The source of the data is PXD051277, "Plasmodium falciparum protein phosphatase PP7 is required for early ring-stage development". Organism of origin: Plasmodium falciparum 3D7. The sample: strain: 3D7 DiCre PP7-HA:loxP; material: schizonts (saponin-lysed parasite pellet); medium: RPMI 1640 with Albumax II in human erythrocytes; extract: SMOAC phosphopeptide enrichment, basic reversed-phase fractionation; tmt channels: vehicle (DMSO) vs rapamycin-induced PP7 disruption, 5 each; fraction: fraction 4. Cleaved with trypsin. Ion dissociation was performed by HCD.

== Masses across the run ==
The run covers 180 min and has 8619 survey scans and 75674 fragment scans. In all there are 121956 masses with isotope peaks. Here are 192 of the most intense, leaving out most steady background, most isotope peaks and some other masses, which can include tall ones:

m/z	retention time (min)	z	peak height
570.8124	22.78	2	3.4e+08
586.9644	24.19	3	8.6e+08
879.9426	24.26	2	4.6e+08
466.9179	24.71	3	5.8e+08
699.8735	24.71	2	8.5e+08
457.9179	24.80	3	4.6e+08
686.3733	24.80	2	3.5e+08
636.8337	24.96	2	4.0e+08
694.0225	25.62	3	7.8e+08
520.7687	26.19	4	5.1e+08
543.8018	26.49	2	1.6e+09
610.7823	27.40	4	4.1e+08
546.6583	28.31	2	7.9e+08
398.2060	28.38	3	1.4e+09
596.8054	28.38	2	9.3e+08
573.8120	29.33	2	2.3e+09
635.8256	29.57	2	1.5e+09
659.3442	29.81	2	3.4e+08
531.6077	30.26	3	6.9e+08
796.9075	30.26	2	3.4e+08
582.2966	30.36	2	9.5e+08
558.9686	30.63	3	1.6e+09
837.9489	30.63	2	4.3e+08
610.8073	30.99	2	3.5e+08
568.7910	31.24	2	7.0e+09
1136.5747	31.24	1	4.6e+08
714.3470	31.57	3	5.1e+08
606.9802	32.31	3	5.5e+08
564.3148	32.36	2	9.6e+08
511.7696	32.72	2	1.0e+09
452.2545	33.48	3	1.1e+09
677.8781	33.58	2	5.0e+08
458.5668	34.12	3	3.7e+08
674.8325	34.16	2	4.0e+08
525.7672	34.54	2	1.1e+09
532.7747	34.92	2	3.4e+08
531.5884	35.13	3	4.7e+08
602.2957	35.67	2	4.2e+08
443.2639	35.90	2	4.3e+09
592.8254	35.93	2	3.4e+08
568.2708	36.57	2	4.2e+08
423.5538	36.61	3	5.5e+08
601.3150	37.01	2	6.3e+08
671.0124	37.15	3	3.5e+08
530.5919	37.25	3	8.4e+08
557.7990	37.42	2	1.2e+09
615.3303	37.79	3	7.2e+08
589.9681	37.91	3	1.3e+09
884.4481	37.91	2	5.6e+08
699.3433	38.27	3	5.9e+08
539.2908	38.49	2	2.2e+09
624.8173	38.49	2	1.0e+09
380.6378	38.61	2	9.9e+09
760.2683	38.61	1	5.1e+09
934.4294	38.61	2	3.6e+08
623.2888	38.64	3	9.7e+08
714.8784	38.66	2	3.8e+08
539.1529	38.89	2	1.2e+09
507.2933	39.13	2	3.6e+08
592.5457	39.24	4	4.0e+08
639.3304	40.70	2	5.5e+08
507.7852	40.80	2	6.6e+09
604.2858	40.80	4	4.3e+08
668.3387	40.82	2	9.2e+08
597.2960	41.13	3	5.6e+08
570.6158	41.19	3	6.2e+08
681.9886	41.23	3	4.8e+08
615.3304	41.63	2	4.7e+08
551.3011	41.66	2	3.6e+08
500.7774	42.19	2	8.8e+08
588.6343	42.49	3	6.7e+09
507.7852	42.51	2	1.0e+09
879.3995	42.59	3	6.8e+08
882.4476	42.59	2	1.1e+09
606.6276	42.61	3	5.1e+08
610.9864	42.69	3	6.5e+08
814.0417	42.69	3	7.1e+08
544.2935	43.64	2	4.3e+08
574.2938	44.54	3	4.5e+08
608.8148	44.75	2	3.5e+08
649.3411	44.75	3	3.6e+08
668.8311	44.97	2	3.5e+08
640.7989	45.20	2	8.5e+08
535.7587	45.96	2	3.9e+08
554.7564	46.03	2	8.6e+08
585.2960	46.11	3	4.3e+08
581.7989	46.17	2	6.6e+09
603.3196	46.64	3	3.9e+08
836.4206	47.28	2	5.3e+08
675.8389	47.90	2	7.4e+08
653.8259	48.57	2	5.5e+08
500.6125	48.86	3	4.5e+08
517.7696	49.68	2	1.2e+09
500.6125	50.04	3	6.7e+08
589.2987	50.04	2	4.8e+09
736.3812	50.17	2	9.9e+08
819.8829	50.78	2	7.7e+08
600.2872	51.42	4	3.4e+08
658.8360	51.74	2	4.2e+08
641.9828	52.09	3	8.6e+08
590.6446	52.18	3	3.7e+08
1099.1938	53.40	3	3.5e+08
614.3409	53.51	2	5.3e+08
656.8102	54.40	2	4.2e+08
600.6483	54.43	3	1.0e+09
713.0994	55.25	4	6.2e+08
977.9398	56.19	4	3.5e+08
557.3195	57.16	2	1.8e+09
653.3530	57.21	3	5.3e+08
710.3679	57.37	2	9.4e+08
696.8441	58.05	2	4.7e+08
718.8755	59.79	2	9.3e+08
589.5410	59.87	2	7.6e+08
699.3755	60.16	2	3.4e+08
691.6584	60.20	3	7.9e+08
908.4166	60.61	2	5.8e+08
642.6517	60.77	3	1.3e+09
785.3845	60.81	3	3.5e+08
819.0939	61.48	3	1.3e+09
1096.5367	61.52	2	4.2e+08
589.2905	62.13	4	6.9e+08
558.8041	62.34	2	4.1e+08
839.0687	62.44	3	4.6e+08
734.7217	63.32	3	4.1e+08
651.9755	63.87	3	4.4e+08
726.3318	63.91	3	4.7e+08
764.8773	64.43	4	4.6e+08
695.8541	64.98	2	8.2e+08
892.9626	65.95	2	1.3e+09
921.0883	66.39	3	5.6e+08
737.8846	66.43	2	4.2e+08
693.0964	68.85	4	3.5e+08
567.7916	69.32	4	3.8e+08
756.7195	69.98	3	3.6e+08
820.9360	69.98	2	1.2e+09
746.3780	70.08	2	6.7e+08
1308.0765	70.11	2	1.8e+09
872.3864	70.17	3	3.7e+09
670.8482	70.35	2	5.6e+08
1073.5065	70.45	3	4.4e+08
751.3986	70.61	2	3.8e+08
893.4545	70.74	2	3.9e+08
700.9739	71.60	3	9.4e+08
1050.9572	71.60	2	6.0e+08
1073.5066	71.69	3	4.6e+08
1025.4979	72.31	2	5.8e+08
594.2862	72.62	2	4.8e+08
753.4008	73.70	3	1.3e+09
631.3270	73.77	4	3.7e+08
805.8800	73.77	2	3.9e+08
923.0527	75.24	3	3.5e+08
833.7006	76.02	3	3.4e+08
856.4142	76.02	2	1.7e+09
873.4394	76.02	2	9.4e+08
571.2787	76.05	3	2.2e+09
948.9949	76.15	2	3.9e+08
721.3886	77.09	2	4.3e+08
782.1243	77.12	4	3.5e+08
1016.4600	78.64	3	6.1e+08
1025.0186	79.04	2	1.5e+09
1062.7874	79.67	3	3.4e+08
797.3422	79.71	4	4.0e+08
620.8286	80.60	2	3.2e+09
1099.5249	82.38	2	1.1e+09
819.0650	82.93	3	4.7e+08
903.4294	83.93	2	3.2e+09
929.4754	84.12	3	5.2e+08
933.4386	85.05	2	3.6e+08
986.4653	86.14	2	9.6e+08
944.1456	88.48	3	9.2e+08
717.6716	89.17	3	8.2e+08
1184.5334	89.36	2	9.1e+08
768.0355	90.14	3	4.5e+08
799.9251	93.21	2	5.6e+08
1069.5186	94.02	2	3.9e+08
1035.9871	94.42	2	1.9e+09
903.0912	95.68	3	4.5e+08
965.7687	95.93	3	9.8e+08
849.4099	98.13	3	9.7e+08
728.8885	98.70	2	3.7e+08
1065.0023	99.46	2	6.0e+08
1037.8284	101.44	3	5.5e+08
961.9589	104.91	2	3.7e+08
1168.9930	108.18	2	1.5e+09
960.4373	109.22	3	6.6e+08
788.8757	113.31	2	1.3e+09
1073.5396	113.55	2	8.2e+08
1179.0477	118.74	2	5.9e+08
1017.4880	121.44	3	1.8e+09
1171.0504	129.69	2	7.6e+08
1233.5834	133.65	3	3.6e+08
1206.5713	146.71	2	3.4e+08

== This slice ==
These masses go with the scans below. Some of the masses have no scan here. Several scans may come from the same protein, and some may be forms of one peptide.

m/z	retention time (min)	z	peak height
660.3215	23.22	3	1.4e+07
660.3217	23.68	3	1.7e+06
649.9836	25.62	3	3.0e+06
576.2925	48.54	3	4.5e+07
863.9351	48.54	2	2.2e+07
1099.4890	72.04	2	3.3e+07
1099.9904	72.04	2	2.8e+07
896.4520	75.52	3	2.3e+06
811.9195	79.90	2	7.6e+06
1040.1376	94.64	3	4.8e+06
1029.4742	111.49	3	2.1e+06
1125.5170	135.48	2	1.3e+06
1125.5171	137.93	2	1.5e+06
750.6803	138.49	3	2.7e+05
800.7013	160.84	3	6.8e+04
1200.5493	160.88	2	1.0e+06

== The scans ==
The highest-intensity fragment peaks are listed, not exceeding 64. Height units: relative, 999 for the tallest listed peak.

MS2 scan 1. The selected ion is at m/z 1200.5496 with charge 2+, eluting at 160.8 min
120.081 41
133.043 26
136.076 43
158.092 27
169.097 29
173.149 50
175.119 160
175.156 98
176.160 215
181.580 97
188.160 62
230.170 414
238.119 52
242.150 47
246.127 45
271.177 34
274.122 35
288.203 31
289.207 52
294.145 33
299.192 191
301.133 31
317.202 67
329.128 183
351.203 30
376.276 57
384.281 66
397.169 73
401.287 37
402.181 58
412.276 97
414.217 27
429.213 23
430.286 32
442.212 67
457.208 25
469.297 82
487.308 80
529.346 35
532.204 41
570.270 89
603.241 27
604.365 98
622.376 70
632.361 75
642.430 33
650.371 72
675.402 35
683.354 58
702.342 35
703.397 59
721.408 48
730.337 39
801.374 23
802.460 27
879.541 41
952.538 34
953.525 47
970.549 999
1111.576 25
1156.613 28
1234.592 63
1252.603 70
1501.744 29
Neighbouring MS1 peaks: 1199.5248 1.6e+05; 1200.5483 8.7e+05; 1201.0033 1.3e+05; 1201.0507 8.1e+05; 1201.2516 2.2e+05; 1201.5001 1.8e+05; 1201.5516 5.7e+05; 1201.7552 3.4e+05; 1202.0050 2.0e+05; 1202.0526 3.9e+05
Ion assignments:
175.12	y1 +R
288.20	y2 +I
401.29	y3 +L
529.35	y4 +Q
642.43	y5 +I
802.46	y6 +C[Carbamidomethyl]
970.55	y8 +PA
1156.61	y10 +AD
397.17	b1 +[TMT6plex]-S[Phospho]
730.34	b4 +LGY
801.37	b5 +A
158.09	y1-NH3
271.18	y2-NH3
953.53	y8-NH3
1501.74	y13-H3PO4
412.28	b2-H3PO4
469.30	b3-H3PO4
632.36	b4-H3PO4
703.40	b5-H3PO4
702.34	a4
169.10	internal PA
242.15	internal IQ
246.13	internal C[Carbamidomethyl]I-CO
274.12	internal C[Carbamidomethyl]I
329.13	internal PAC[Carbamidomethyl]
402.18	internal C[Carbamidomethyl]IQ
442.21	internal PAC[Carbamidomethyl]I
570.27	internal PAC[Carbamidomethyl]IQ
683.35	internal PAC[Carbamidomethyl]IQL
120.08	immonium F
133.04	immonium C(cam)
136.08	immonium Y
230.17	tag ion
Top hit: [TMT6plex]-S[Phospho]LGYAFS[Phospho]EADPAC[Carbamidomethyl]IQLIR - confident

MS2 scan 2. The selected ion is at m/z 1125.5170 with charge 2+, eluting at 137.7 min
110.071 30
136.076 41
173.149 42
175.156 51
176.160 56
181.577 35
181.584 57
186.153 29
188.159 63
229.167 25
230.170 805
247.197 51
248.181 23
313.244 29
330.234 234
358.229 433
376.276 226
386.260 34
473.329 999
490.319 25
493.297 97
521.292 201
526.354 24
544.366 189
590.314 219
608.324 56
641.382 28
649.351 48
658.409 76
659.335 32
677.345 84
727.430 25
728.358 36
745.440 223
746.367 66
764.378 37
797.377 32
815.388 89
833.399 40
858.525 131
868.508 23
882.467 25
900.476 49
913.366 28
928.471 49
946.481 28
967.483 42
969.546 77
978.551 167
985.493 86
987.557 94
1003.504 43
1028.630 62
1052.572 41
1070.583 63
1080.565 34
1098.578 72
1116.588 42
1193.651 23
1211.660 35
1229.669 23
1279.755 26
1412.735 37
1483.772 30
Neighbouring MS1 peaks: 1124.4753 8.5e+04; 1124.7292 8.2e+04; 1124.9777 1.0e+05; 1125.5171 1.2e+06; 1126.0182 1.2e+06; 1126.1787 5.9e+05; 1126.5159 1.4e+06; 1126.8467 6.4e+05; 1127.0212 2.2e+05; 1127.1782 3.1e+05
Ion assignments:
376.28	y1 +K[TMT6plex]
473.33	y2 +P
544.37	y3 +A
658.41	y4 +N
745.44	y5 +S
858.53	y6 +I
1028.63	y8 +GI
358.23	b1 +[TMT6plex]-Q
521.29	b2 +Y
608.32	b3 +S
526.35	y3-H2O
641.38	y4-NH3
727.43	y5-H2O
590.31	b3-H2O
677.35	b4-H3PO4
330.23	a1
493.30	a2
136.08	immonium Y
230.17	tag ion
Top hit: [TMT6plex]-QYSS[Phospho]S[Phospho]S[Phospho]LGIISNAPK[TMT6plex] - likely; or [TMT6plex]-QYS[Phospho]SS[Phospho]S[Phospho]LGIISNAPK[TMT6plex] - unlikely
Localization is not certain.

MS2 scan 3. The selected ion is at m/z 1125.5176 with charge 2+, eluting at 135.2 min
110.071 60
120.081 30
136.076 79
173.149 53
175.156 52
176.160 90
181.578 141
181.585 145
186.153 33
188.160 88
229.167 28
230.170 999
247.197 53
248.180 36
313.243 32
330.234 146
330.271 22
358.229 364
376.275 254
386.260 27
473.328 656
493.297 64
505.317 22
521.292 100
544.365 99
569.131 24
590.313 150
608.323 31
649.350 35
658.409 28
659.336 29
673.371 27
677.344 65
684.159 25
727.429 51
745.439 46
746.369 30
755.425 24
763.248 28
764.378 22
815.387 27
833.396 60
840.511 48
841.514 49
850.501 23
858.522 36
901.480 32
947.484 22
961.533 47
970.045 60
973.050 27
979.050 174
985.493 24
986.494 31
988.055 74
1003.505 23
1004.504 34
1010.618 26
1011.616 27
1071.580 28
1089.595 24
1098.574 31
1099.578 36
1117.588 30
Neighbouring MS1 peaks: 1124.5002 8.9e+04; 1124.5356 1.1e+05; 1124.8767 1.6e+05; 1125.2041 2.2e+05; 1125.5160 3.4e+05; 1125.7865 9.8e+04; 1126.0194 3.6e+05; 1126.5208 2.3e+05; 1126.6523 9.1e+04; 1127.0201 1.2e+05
Ion assignments:
376.28	y1 +K[TMT6plex]
473.33	y2 +P
544.37	y3 +A
658.41	y4 +N
358.23	b1 +[TMT6plex]-Q
521.29	b2 +Y
608.32	b3 +S
727.43	y5-H3PO4
840.51	y6-H3PO4
1010.62	y8-H3PO4
590.31	b3-H2O
677.34	b4-H3PO4
764.38	b5-H3PO4
330.23	a1
493.30	a2
136.08	immonium Y
230.17	tag ion
841.51	y6-H3PO4+i
1011.62	y8-H3PO4+i
Top hit: [TMT6plex]-QYSS[Phospho]SS[Phospho]LGIIS[Phospho]NAPK[TMT6plex] - possible; or [TMT6plex]-QYSSS[Phospho]S[Phospho]LGIIS[Phospho]NAPK[TMT6plex] - unlikely; or [TMT6plex]-QYSS[Phospho]S[Phospho]S[Phospho]LGIISNAPK[TMT6plex] - unlikely; or [TMT6plex]-QYS[Phospho]SSS[Phospho]LGIIS[Phospho]NAPK[TMT6plex] - unlikely
Localization is not certain.

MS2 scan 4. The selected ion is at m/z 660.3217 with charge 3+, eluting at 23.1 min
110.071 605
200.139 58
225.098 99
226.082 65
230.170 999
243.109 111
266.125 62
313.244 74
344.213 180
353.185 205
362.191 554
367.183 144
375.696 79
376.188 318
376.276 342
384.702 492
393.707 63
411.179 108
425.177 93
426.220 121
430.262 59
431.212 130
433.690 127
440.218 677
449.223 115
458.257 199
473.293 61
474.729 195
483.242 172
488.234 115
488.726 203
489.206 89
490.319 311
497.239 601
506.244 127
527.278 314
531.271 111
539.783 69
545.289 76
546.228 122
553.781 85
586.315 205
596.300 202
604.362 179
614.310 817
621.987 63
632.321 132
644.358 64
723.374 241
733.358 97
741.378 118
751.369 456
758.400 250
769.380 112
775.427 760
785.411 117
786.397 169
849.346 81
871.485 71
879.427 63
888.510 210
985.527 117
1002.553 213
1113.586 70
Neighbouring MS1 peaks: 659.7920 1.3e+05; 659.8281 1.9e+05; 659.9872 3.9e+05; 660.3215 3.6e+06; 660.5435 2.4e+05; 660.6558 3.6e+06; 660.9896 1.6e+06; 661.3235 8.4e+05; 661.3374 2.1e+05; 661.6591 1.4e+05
Ion assignments:
376.28	y1 +K[TMT6plex]
490.32	y2 +N
604.36	y3 +N
775.43	y5 +NG
888.51	y6 +I
1002.55	y7 +N
344.21	b1 +[TMT6plex]-N
458.26	b2 +N
545.29	b3 +S
849.35	b5 +S[Phospho]H
425.18	b5^2
489.21	b6^2 +Q
546.23	b7^2 +N
473.29	y2-NH3
644.36	y4-NH3
758.40	y5-NH3
871.49	y6-NH3
985.53	y7-NH3
1113.59	y8-NH3
527.28	b3-H2O
614.31	b4-H3PO4
751.37	b5-H3PO4
376.19	b5-H3PO4^2
879.43	b6-H3PO4
440.22	b6-H3PO4^2
497.24	b7-H3PO4^2
553.78	b8-H3PO4^2
430.26	a2
243.11	internal QN
266.13	internal HQ
110.07	immonium H
230.17	tag ion
Top hit: [TMT6plex]-NNSS[Phospho]HQNINGNNK[TMT6plex] - likely; or [TMT6plex]-NNS[Phospho]SHQNINGNNK[TMT6plex] - unlikely
Localization is not certain.

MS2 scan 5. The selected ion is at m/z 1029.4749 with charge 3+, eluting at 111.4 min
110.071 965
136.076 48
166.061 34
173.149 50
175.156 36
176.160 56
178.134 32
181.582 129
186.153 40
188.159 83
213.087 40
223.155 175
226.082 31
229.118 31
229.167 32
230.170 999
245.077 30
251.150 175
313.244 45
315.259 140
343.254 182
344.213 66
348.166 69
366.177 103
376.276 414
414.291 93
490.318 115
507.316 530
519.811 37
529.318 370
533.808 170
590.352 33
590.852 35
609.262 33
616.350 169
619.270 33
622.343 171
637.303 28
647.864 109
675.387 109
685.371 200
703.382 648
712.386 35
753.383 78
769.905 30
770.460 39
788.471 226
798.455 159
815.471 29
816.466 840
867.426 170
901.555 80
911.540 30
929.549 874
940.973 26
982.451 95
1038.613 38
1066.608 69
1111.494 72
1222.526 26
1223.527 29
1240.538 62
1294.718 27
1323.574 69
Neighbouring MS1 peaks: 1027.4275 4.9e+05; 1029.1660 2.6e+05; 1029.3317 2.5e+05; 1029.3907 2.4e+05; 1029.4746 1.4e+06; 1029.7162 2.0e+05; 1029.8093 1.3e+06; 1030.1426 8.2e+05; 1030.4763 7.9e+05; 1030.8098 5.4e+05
Ion assignments:
376.28	y1 +K[TMT6plex]
507.32	y2 +M
622.34	y3 +D
753.38	y4 +M
867.43	y5 +N
982.45	y6 +D
1111.49	y7 +E
1240.54	y8 +E
343.25	b1 +[TMT6plex]-I
414.29	b2 +A
529.32	b3 +D
616.35	b4 +S
703.38	b5 +S
816.47	b6 +L
929.55	b7 +L
1066.61	b8 +H
533.81	b8^2
590.35	b9^2 +I
1294.72	b10 +D
647.86	b10^2
712.39	b11^2 +E
1222.53	y8-H2O
1323.57	y9-H3PO4
685.37	b5-H2O
798.46	b6-H2O
911.54	b7-H2O
315.26	a1
675.39	a5
788.47	a6
901.56	a7
1038.61	a8
223.16	internal LH-CO
229.12	internal ID
245.08	internal DE
251.15	internal LH
366.18	internal HID
110.07	immonium H
230.17	tag ion
590.85	b9^2+i
1223.53	y8-H2O+i
Top hit: [TMT6plex]-IADSSLLHIDENQT[Phospho]EEDNMDMK[TMT6plex] - confident

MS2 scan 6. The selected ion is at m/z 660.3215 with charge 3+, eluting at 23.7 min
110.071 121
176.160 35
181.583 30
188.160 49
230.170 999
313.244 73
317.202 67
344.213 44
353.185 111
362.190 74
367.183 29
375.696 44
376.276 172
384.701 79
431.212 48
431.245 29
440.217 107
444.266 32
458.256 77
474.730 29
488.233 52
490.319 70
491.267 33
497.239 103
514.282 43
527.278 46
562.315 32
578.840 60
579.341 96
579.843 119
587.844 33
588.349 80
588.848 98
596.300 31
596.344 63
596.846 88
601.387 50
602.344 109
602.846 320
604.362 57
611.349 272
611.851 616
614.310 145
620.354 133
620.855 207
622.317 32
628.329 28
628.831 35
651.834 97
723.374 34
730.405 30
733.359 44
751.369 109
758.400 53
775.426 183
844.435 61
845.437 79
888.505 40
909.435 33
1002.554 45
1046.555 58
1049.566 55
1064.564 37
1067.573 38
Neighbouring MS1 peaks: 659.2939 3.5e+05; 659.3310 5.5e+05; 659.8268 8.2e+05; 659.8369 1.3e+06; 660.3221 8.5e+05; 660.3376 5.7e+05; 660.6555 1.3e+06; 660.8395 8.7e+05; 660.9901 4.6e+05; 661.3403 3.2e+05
Ion assignments:
376.28	y1 +K[TMT6plex]
490.32	y2 +N
604.36	y3 +N
775.43	y5 +NG
888.51	y6 +I
1002.55	y7 +N
344.21	b1 +[TMT6plex]-N
458.26	b2 +N
758.40	y5-NH3
527.28	b3-H3PO4
614.31	b4-H3PO4
751.37	b5-H3PO4
440.22	b6-H3PO4^2
497.24	b7-H3PO4^2
110.07	immonium H
230.17	tag ion
Top hit: [TMT6plex]-NNS[Phospho]SHQNINGNNK[TMT6plex] - likely; or [TMT6plex]-NNSS[Phospho]HQNINGNNK[TMT6plex] - unlikely
Localization is not certain.

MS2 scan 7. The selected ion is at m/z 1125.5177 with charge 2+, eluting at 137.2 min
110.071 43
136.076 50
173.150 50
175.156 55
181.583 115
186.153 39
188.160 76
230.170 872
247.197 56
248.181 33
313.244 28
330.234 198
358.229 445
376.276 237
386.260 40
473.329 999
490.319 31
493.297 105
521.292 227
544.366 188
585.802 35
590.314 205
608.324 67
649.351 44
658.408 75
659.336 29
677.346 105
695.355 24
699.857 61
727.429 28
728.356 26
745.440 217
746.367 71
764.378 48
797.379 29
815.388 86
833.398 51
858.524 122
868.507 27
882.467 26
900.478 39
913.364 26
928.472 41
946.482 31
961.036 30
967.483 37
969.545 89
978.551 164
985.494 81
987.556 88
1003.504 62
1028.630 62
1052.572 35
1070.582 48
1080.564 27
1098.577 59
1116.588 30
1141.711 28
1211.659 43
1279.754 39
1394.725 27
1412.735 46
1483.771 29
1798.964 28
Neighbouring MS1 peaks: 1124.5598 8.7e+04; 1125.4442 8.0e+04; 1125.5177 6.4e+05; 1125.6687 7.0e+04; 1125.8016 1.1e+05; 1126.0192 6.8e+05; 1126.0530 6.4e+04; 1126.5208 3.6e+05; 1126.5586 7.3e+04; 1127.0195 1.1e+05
Ion assignments:
376.28	y1 +K[TMT6plex]
473.33	y2 +P
544.37	y3 +A
658.41	y4 +N
745.44	y5 +S
858.52	y6 +I
1028.63	y8 +GI
1141.71	y9 +L
358.23	b1 +[TMT6plex]-Q
521.29	b2 +Y
608.32	b3 +S
727.43	y5-H2O
590.31	b3-H2O
677.35	b4-H3PO4
330.23	a1
493.30	a2
136.08	immonium Y
230.17	tag ion
Top hit: [TMT6plex]-QYSS[Phospho]S[Phospho]S[Phospho]LGIISNAPK[TMT6plex] - possible; or [TMT6plex]-QYS[Phospho]SS[Phospho]S[Phospho]LGIISNAPK[TMT6plex] - unlikely
Localization is not certain.

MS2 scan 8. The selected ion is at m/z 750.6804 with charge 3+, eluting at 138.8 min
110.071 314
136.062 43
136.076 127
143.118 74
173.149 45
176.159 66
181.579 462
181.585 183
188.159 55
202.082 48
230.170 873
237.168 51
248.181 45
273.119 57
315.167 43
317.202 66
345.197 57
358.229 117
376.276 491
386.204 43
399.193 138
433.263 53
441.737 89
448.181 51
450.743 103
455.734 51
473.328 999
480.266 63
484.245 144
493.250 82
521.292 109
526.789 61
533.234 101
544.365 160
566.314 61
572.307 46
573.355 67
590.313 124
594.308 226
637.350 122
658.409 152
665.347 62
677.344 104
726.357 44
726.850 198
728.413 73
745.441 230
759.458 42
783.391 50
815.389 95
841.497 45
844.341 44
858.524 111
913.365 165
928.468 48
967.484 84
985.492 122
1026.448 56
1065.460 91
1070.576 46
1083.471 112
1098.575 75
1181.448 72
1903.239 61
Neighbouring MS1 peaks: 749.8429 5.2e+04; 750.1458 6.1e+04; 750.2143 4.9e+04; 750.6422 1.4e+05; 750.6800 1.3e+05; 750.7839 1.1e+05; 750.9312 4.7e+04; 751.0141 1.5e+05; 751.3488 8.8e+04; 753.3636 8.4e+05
Ion assignments:
376.28	y1 +K[TMT6plex]
473.33	y2 +P
237.17	y2^2
544.37	y3 +A
658.41	y4 +N
745.44	y5 +S
858.52	y6 +I
358.23	b1 +[TMT6plex]-Q
521.29	b2 +Y
728.41	y5-NH3
841.50	y6-NH3
590.31	b3-H3PO4
677.34	b4-H3PO4
844.34	b5-H3PO4
1181.45	b8-H3PO4
273.12	internal SNA
315.17	internal ISN
386.20	internal ISNA
136.08	immonium Y
230.17	tag ion
Top hit: [TMT6plex]-QYS[Phospho]SS[Phospho]S[Phospho]LGIISNAPK[TMT6plex] - likely; or [TMT6plex]-QYSS[Phospho]S[Phospho]S[Phospho]LGIISNAPK[TMT6plex] - unlikely
Localization is not certain.

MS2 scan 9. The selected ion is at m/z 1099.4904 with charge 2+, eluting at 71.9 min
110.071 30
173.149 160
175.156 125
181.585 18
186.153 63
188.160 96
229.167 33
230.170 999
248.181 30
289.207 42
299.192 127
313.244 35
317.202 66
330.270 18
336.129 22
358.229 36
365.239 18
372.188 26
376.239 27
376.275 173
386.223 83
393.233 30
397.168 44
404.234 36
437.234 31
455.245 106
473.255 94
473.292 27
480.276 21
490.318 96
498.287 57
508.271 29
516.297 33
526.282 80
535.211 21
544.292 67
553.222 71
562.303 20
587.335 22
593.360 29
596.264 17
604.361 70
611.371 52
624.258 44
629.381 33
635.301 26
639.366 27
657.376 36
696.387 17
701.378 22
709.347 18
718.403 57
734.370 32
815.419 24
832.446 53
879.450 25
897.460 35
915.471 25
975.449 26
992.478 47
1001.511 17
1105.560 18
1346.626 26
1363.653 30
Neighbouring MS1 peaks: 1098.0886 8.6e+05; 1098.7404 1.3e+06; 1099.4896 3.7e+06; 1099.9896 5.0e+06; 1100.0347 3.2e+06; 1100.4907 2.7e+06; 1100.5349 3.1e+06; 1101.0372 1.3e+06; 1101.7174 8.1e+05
Ion assignments:
376.28	y1 +K[TMT6plex]
490.32	y2 +N
604.36	y3 +N
718.40	y4 +N
832.45	y5 +N
992.48	y6 +C[Carbamidomethyl]
1105.56	y7 +L
397.17	b1 +[TMT6plex]-S[Phospho]
473.29	y2-NH3
587.34	y3-NH3
701.38	y4-NH3
815.42	y5-NH3
975.45	y6-NH3
386.22	b2-H3PO4
473.26	b3-H3PO4
553.22	b3-H2O
544.29	b4-H3PO4
624.26	b4-H2O
657.38	b5-H3PO4
230.17	tag ion
Top hit: [TMT6plex]-S[Phospho]SSAIGS[Phospho]NLC[Carbamidomethyl]NNNNK[TMT6plex] - possible; or [TMT6plex]-SSS[Phospho]AIGS[Phospho]NLC[Carbamidomethyl]NNNNK[TMT6plex] - unlikely; or [TMT6plex]-SS[Phospho]SAIGS[Phospho]NLC[Carbamidomethyl]NNNNK[TMT6plex] - unlikely
Localization is not certain.

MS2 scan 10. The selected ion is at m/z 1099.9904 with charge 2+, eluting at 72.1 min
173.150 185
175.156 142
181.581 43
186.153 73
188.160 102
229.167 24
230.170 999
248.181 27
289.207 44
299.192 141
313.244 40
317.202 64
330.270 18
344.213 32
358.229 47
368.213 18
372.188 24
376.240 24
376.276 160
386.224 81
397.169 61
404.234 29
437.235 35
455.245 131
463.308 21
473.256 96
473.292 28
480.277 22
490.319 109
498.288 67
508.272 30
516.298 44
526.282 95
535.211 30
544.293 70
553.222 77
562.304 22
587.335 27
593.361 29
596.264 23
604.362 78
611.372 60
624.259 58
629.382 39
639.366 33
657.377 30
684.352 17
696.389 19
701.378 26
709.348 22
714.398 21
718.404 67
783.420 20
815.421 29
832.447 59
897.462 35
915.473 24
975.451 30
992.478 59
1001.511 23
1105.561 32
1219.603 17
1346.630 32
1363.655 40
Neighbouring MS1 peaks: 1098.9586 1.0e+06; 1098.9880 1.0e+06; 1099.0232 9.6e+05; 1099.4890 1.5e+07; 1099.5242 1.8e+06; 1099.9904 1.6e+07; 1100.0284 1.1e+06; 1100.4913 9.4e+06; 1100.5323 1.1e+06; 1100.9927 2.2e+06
Ion assignments:
376.28	y1 +K[TMT6plex]
490.32	y2 +N
604.36	y3 +N
718.40	y4 +N
832.45	y5 +N
992.48	y6 +C[Carbamidomethyl]
1105.56	y7 +L
1219.60	y8 +N
397.17	b1 +[TMT6plex]-S[Phospho]
473.29	y2-NH3
587.34	y3-NH3
701.38	y4-NH3
815.42	y5-NH3
975.45	y6-NH3
386.22	b2-H3PO4
473.26	b3-H3PO4
553.22	b3-H2O
544.29	b4-H3PO4
624.26	b4-H2O
657.38	b5-H3PO4
714.40	b6-H3PO4
230.17	tag ion
Top hit: [TMT6plex]-S[Phospho]SSAIGS[Phospho]NLC[Carbamidomethyl]NNNNK[TMT6plex] isolated at M+1 - likely; or [TMT6plex]-SSS[Phospho]AIGS[Phospho]NLC[Carbamidomethyl]NNNNK[TMT6plex] isolated at M+1 - unlikely; or [TMT6plex]-SS[Phospho]SAIGS[Phospho]NLC[Carbamidomethyl]NNNNK[TMT6plex] isolated at M+1 - unlikely
Localization is not certain.

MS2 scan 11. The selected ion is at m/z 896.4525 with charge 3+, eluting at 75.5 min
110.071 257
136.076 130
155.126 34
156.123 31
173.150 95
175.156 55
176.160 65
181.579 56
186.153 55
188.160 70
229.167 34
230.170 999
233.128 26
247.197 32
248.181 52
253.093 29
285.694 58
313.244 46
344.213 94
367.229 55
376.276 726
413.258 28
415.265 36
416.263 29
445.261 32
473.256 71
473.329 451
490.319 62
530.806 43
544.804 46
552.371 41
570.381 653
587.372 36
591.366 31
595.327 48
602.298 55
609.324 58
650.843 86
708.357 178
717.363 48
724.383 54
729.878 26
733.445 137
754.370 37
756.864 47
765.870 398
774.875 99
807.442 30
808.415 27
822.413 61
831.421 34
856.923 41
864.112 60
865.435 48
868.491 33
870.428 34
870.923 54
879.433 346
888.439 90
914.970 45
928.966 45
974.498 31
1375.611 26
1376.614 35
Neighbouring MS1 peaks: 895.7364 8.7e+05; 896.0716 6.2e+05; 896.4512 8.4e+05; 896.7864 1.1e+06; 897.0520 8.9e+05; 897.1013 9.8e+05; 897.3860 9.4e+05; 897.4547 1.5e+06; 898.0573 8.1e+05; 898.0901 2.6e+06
Ion assignments:
376.28	y1 +K[TMT6plex]
473.33	y2 +P
570.38	y3 +P
285.69	y3^2
733.45	y4 +Y
367.23	y4^2
344.21	b1 +[TMT6plex]-N
473.26	b2 +E
602.30	b3 +E
544.80	b5^2 +K[TMT6plex]E
609.32	b6^2 +E
552.37	y3-H2O
650.84	b7-H3PO4^2
708.36	b8-H3PO4^2
765.87	b9-H3PO4^2
822.41	b10-H3PO4^2
879.43	b11-H3PO4^2
928.97	b12-H3PO4^2
445.26	a2
136.08	immonium Y
230.17	tag ion
Top hit: [TMT6plex]-NEEK[TMT6plex]EET[Phospho]DDLNVYPPK[TMT6plex] - confident

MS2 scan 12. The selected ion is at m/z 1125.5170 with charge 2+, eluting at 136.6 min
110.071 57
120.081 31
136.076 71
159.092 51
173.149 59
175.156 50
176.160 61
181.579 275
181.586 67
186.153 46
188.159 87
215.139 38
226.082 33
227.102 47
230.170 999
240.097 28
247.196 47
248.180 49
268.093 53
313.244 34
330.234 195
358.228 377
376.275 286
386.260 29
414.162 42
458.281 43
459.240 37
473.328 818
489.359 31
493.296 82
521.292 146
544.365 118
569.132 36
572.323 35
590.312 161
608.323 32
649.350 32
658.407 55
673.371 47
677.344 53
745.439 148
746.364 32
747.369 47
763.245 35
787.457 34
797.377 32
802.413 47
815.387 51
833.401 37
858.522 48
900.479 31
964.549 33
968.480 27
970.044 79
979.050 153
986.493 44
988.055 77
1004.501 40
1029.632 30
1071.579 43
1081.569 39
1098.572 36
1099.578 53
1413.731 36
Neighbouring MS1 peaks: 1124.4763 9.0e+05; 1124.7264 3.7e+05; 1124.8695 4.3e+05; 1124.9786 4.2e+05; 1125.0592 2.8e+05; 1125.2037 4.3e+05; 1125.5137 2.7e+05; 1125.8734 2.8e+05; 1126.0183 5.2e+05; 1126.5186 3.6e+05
Ion assignments:
376.28	y1 +K[TMT6plex]
473.33	y2 +P
544.37	y3 +A
658.41	y4 +N
745.44	y5 +S
858.52	y6 +I
358.23	b1 +[TMT6plex]-Q
521.29	b2 +Y
608.32	b3 +S
590.31	b3-H2O
677.34	b4-H3PO4
330.23	a1
493.30	a2
136.08	immonium Y
230.17	tag ion
Top hit: [TMT6plex]-QYSS[Phospho]S[Phospho]S[Phospho]LGIISNAPK[TMT6plex] - likely; or [TMT6plex]-QYS[Phospho]SS[Phospho]S[Phospho]LGIISNAPK[TMT6plex] - unlikely
Localization is not certain.

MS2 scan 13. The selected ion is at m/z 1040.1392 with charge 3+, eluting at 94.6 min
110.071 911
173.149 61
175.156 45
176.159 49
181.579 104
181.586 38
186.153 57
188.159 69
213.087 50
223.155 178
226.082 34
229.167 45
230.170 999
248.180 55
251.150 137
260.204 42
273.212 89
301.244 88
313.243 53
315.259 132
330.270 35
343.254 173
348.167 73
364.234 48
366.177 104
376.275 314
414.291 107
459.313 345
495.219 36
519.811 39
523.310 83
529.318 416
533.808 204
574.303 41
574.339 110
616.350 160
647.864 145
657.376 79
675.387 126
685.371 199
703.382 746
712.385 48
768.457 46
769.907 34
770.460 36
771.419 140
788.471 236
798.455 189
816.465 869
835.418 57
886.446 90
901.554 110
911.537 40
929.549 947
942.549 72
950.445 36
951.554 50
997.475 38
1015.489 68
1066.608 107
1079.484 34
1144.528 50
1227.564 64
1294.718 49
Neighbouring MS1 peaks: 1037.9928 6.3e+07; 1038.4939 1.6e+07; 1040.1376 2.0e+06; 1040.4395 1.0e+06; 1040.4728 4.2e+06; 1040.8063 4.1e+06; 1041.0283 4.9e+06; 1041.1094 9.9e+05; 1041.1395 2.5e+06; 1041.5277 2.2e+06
Compared with scan 5, the neutral mass is about 31.99 Da heavier. The peaks in common include that scan's b6, b7, b8, b8^2, b10, b10^2, b11^2 and y1.
Ion assignments:
376.28	y1 +K[TMT6plex]
523.31	y2 +M[Oxidation]
343.25	b1 +[TMT6plex]-I
414.29	b2 +A
529.32	b3 +D
616.35	b4 +S
703.38	b5 +S
816.47	b6 +L
929.55	b7 +L
1066.61	b8 +H
533.81	b8^2
1294.72	b10 +ID
647.86	b10^2
712.39	b11^2 +E
459.31	y2-CH4SO
574.34	y3-CH4SO
835.42	y5-CH4SO
950.45	y6-CH4SO
1079.48	y7-CH4SO
685.37	b5-H2O
798.46	b6-H2O
911.54	b7-H2O
315.26	a1
675.39	a5
788.47	a6
901.55	a7
223.16	internal LH-CO
251.15	internal LH
364.23	internal LLH
366.18	internal HID
495.22	internal HIDE
110.07	immonium H
230.17	tag ion
Top hit: [TMT6plex]-IADSSLLHIDENQT[Phospho]EEDNM[Oxidation]DM[Oxidation]K[TMT6plex] - confident

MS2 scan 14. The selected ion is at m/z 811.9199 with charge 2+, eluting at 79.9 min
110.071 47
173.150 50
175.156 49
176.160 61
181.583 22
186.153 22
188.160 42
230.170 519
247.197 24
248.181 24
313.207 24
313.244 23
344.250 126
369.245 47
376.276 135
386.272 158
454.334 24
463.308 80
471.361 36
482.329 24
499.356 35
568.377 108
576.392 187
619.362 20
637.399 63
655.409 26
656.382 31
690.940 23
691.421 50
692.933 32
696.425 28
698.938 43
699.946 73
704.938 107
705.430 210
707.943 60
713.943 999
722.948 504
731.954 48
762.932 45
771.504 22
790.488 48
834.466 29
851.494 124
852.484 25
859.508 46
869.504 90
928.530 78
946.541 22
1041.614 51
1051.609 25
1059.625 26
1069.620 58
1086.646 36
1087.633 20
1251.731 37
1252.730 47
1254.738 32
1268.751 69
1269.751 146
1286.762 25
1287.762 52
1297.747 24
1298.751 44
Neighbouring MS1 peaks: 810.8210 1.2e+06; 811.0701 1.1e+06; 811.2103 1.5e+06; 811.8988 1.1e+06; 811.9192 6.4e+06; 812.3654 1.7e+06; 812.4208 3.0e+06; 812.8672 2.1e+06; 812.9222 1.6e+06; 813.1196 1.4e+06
Ion assignments:
376.28	y1 +K[TMT6plex]
463.31	y2 +S
576.39	y3 +L
691.42	y4 +D
790.49	y5 +V
386.27	b1 +[TMT6plex]-R
499.36	b2 +L
859.51	y6-H3PO4
482.33	b2-NH3
568.38	b3-H3PO4
471.36	a2
762.93	parent-H3PO4^2
230.17	tag ion
Top hit: [TMT6plex]-RLS[Phospho]S[Phospho]VDLSK[TMT6plex] - confident

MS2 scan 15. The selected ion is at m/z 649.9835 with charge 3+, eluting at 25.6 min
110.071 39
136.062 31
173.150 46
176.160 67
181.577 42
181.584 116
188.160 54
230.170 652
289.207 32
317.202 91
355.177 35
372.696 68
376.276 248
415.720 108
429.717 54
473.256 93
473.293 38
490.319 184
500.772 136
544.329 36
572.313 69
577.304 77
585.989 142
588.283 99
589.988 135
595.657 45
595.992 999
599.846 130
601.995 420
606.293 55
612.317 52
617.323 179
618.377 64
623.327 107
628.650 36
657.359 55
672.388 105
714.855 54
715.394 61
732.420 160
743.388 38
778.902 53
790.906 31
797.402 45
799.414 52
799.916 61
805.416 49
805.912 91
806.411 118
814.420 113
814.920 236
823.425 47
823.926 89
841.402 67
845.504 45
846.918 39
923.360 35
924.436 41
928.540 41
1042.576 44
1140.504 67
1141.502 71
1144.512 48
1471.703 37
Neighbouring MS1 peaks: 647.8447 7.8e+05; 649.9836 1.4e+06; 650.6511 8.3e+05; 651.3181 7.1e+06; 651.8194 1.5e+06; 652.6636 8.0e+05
Ion assignments:
376.28	y1 +K[TMT6plex]
490.32	y2 +N
618.38	y3 +Q
732.42	y4 +N
845.50	y5 +I
317.20	b1 +[TMT6plex]-S
473.29	y2-NH3
715.39	y4-NH3
928.54	y6-CH4SO
623.33	y8-NH3^2
473.26	b3-H3PO4
588.28	b4-H3PO4
372.70	b5-H3PO4^2
429.72	b6-H3PO4^2
289.21	a1
617.32	parent-H3PO4^3
628.65	parent-CH4SO^3
230.17	tag ion
Top hit: [TMT6plex]-SSS[Phospho]DRNM[Oxidation]INQNK[TMT6plex] - possible; or [TMT6plex]-SS[Phospho]SDRNM[Oxidation]INQNK[TMT6plex] - possible
Localization is not certain.

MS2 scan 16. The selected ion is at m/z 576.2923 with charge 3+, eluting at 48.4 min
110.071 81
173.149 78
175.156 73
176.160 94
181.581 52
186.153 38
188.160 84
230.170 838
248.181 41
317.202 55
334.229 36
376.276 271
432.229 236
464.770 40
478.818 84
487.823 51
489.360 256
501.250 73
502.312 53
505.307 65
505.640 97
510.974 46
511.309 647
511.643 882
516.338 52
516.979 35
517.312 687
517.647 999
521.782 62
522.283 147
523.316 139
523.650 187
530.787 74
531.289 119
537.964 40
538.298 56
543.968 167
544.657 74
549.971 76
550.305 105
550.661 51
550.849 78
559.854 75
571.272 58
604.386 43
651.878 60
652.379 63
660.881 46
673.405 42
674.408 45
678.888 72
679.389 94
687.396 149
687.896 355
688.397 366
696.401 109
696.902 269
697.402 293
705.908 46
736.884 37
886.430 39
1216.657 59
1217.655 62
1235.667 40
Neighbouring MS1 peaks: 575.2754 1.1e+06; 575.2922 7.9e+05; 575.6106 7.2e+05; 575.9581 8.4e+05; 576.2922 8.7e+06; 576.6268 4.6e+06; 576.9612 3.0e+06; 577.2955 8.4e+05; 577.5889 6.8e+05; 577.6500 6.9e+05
Ion assignments:
376.28	y1 +K[TMT6plex]
489.36	y2 +I
604.39	y3 +D
317.20	b1 +[TMT6plex]-S
432.23	b2 +D
673.41	y4-H3PO4
501.25	b3-H3PO4
230.17	tag ion
Top hit: [TMT6plex]-SDS[Phospho]K[TMT6plex]S[Phospho]DIK[TMT6plex] - probable

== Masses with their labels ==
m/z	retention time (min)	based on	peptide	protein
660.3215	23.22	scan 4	[TMT6plex]-NNSS[Phospho]HQNINGNNK[TMT6plex] (site uncertain)	Phospholipid-transporting ATPase (Q8I5L4)
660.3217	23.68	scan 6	[TMT6plex]-NNS[Phospho]SHQNINGNNK[TMT6plex] (site uncertain)	Phospholipid-transporting ATPase (Q8I5L4)
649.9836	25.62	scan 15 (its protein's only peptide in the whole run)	[TMT6plex]-SSS[Phospho]DRNM[Oxidation]INQNK[TMT6plex] (site uncertain)	AMMECR1 domain-containing protein (C0H5F2) (rests on one peptide)
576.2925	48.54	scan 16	[TMT6plex]-SDS[Phospho]K[TMT6plex]S[Phospho]DIK[TMT6plex]	Phospholipid-transporting ATPase (Q8I5L4)
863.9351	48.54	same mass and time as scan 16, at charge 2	[TMT6plex]-SDS[Phospho]K[TMT6plex]S[Phospho]DIK[TMT6plex]	Phospholipid-transporting ATPase (Q8I5L4)
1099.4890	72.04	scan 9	[TMT6plex]-S[Phospho]SSAIGS[Phospho]NLC[Carbamidomethyl]NNNNK[TMT6plex] (site uncertain)	Phospholipid-transporting ATPase (Q8I5L4)
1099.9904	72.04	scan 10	[TMT6plex]-S[Phospho]SSAIGS[Phospho]NLC[Carbamidomethyl]NNNNK[TMT6plex] isolated at M+1 (site uncertain)	Phospholipid-transporting ATPase (Q8I5L4)
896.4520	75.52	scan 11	[TMT6plex]-NEEK[TMT6plex]EET[Phospho]DDLNVYPPK[TMT6plex]	Phospholipid-transporting ATPase (Q8I5L4)
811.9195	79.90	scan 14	[TMT6plex]-RLS[Phospho]S[Phospho]VDLSK[TMT6plex]	Phospholipid-transporting ATPase (Q8I5L4)
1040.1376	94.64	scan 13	[TMT6plex]-IADSSLLHIDENQT[Phospho]EEDNM[Oxidation]DM[Oxidation]K[TMT6plex]	Phospholipid-transporting ATPase (Q8I5L4)
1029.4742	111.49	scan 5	[TMT6plex]-IADSSLLHIDENQT[Phospho]EEDNMDMK[TMT6plex]	Phospholipid-transporting ATPase (Q8I5L4)
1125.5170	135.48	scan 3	[TMT6plex]-QYSS[Phospho]SS[Phospho]LGIIS[Phospho]NAPK[TMT6plex] (site uncertain)	Phospholipid-transporting ATPase (Q8I5L4)
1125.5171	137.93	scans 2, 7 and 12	[TMT6plex]-QYSS[Phospho]S[Phospho]S[Phospho]LGIISNAPK[TMT6plex] (uncertain)	Phospholipid-transporting ATPase (Q8I5L4), if the peptide is right
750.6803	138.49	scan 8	[TMT6plex]-QYS[Phospho]SS[Phospho]S[Phospho]LGIISNAPK[TMT6plex] (site uncertain)	Phospholipid-transporting ATPase (Q8I5L4)
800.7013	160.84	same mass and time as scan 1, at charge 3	[TMT6plex]-S[Phospho]LGYAFS[Phospho]EADPAC[Carbamidomethyl]IQLIR	Phospholipid-transporting ATPase (Q8I5L4)
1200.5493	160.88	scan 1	[TMT6plex]-S[Phospho]LGYAFS[Phospho]EADPAC[Carbamidomethyl]IQLIR	Phospholipid-transporting ATPase (Q8I5L4)

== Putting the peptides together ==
- Scans 1, 3, 4, 5, 6, 8, 9, 10, 11, 12, 13, 14 and 16: 8 peptides of Phospholipid-transporting ATPase (PF3D7_1219600, Q8I5L4). These scans cover residues 322-353, 561-582, 590-617, 858-873 and 1532-1549 of its 1555 residues. Scans 2 and 7 may belong here too.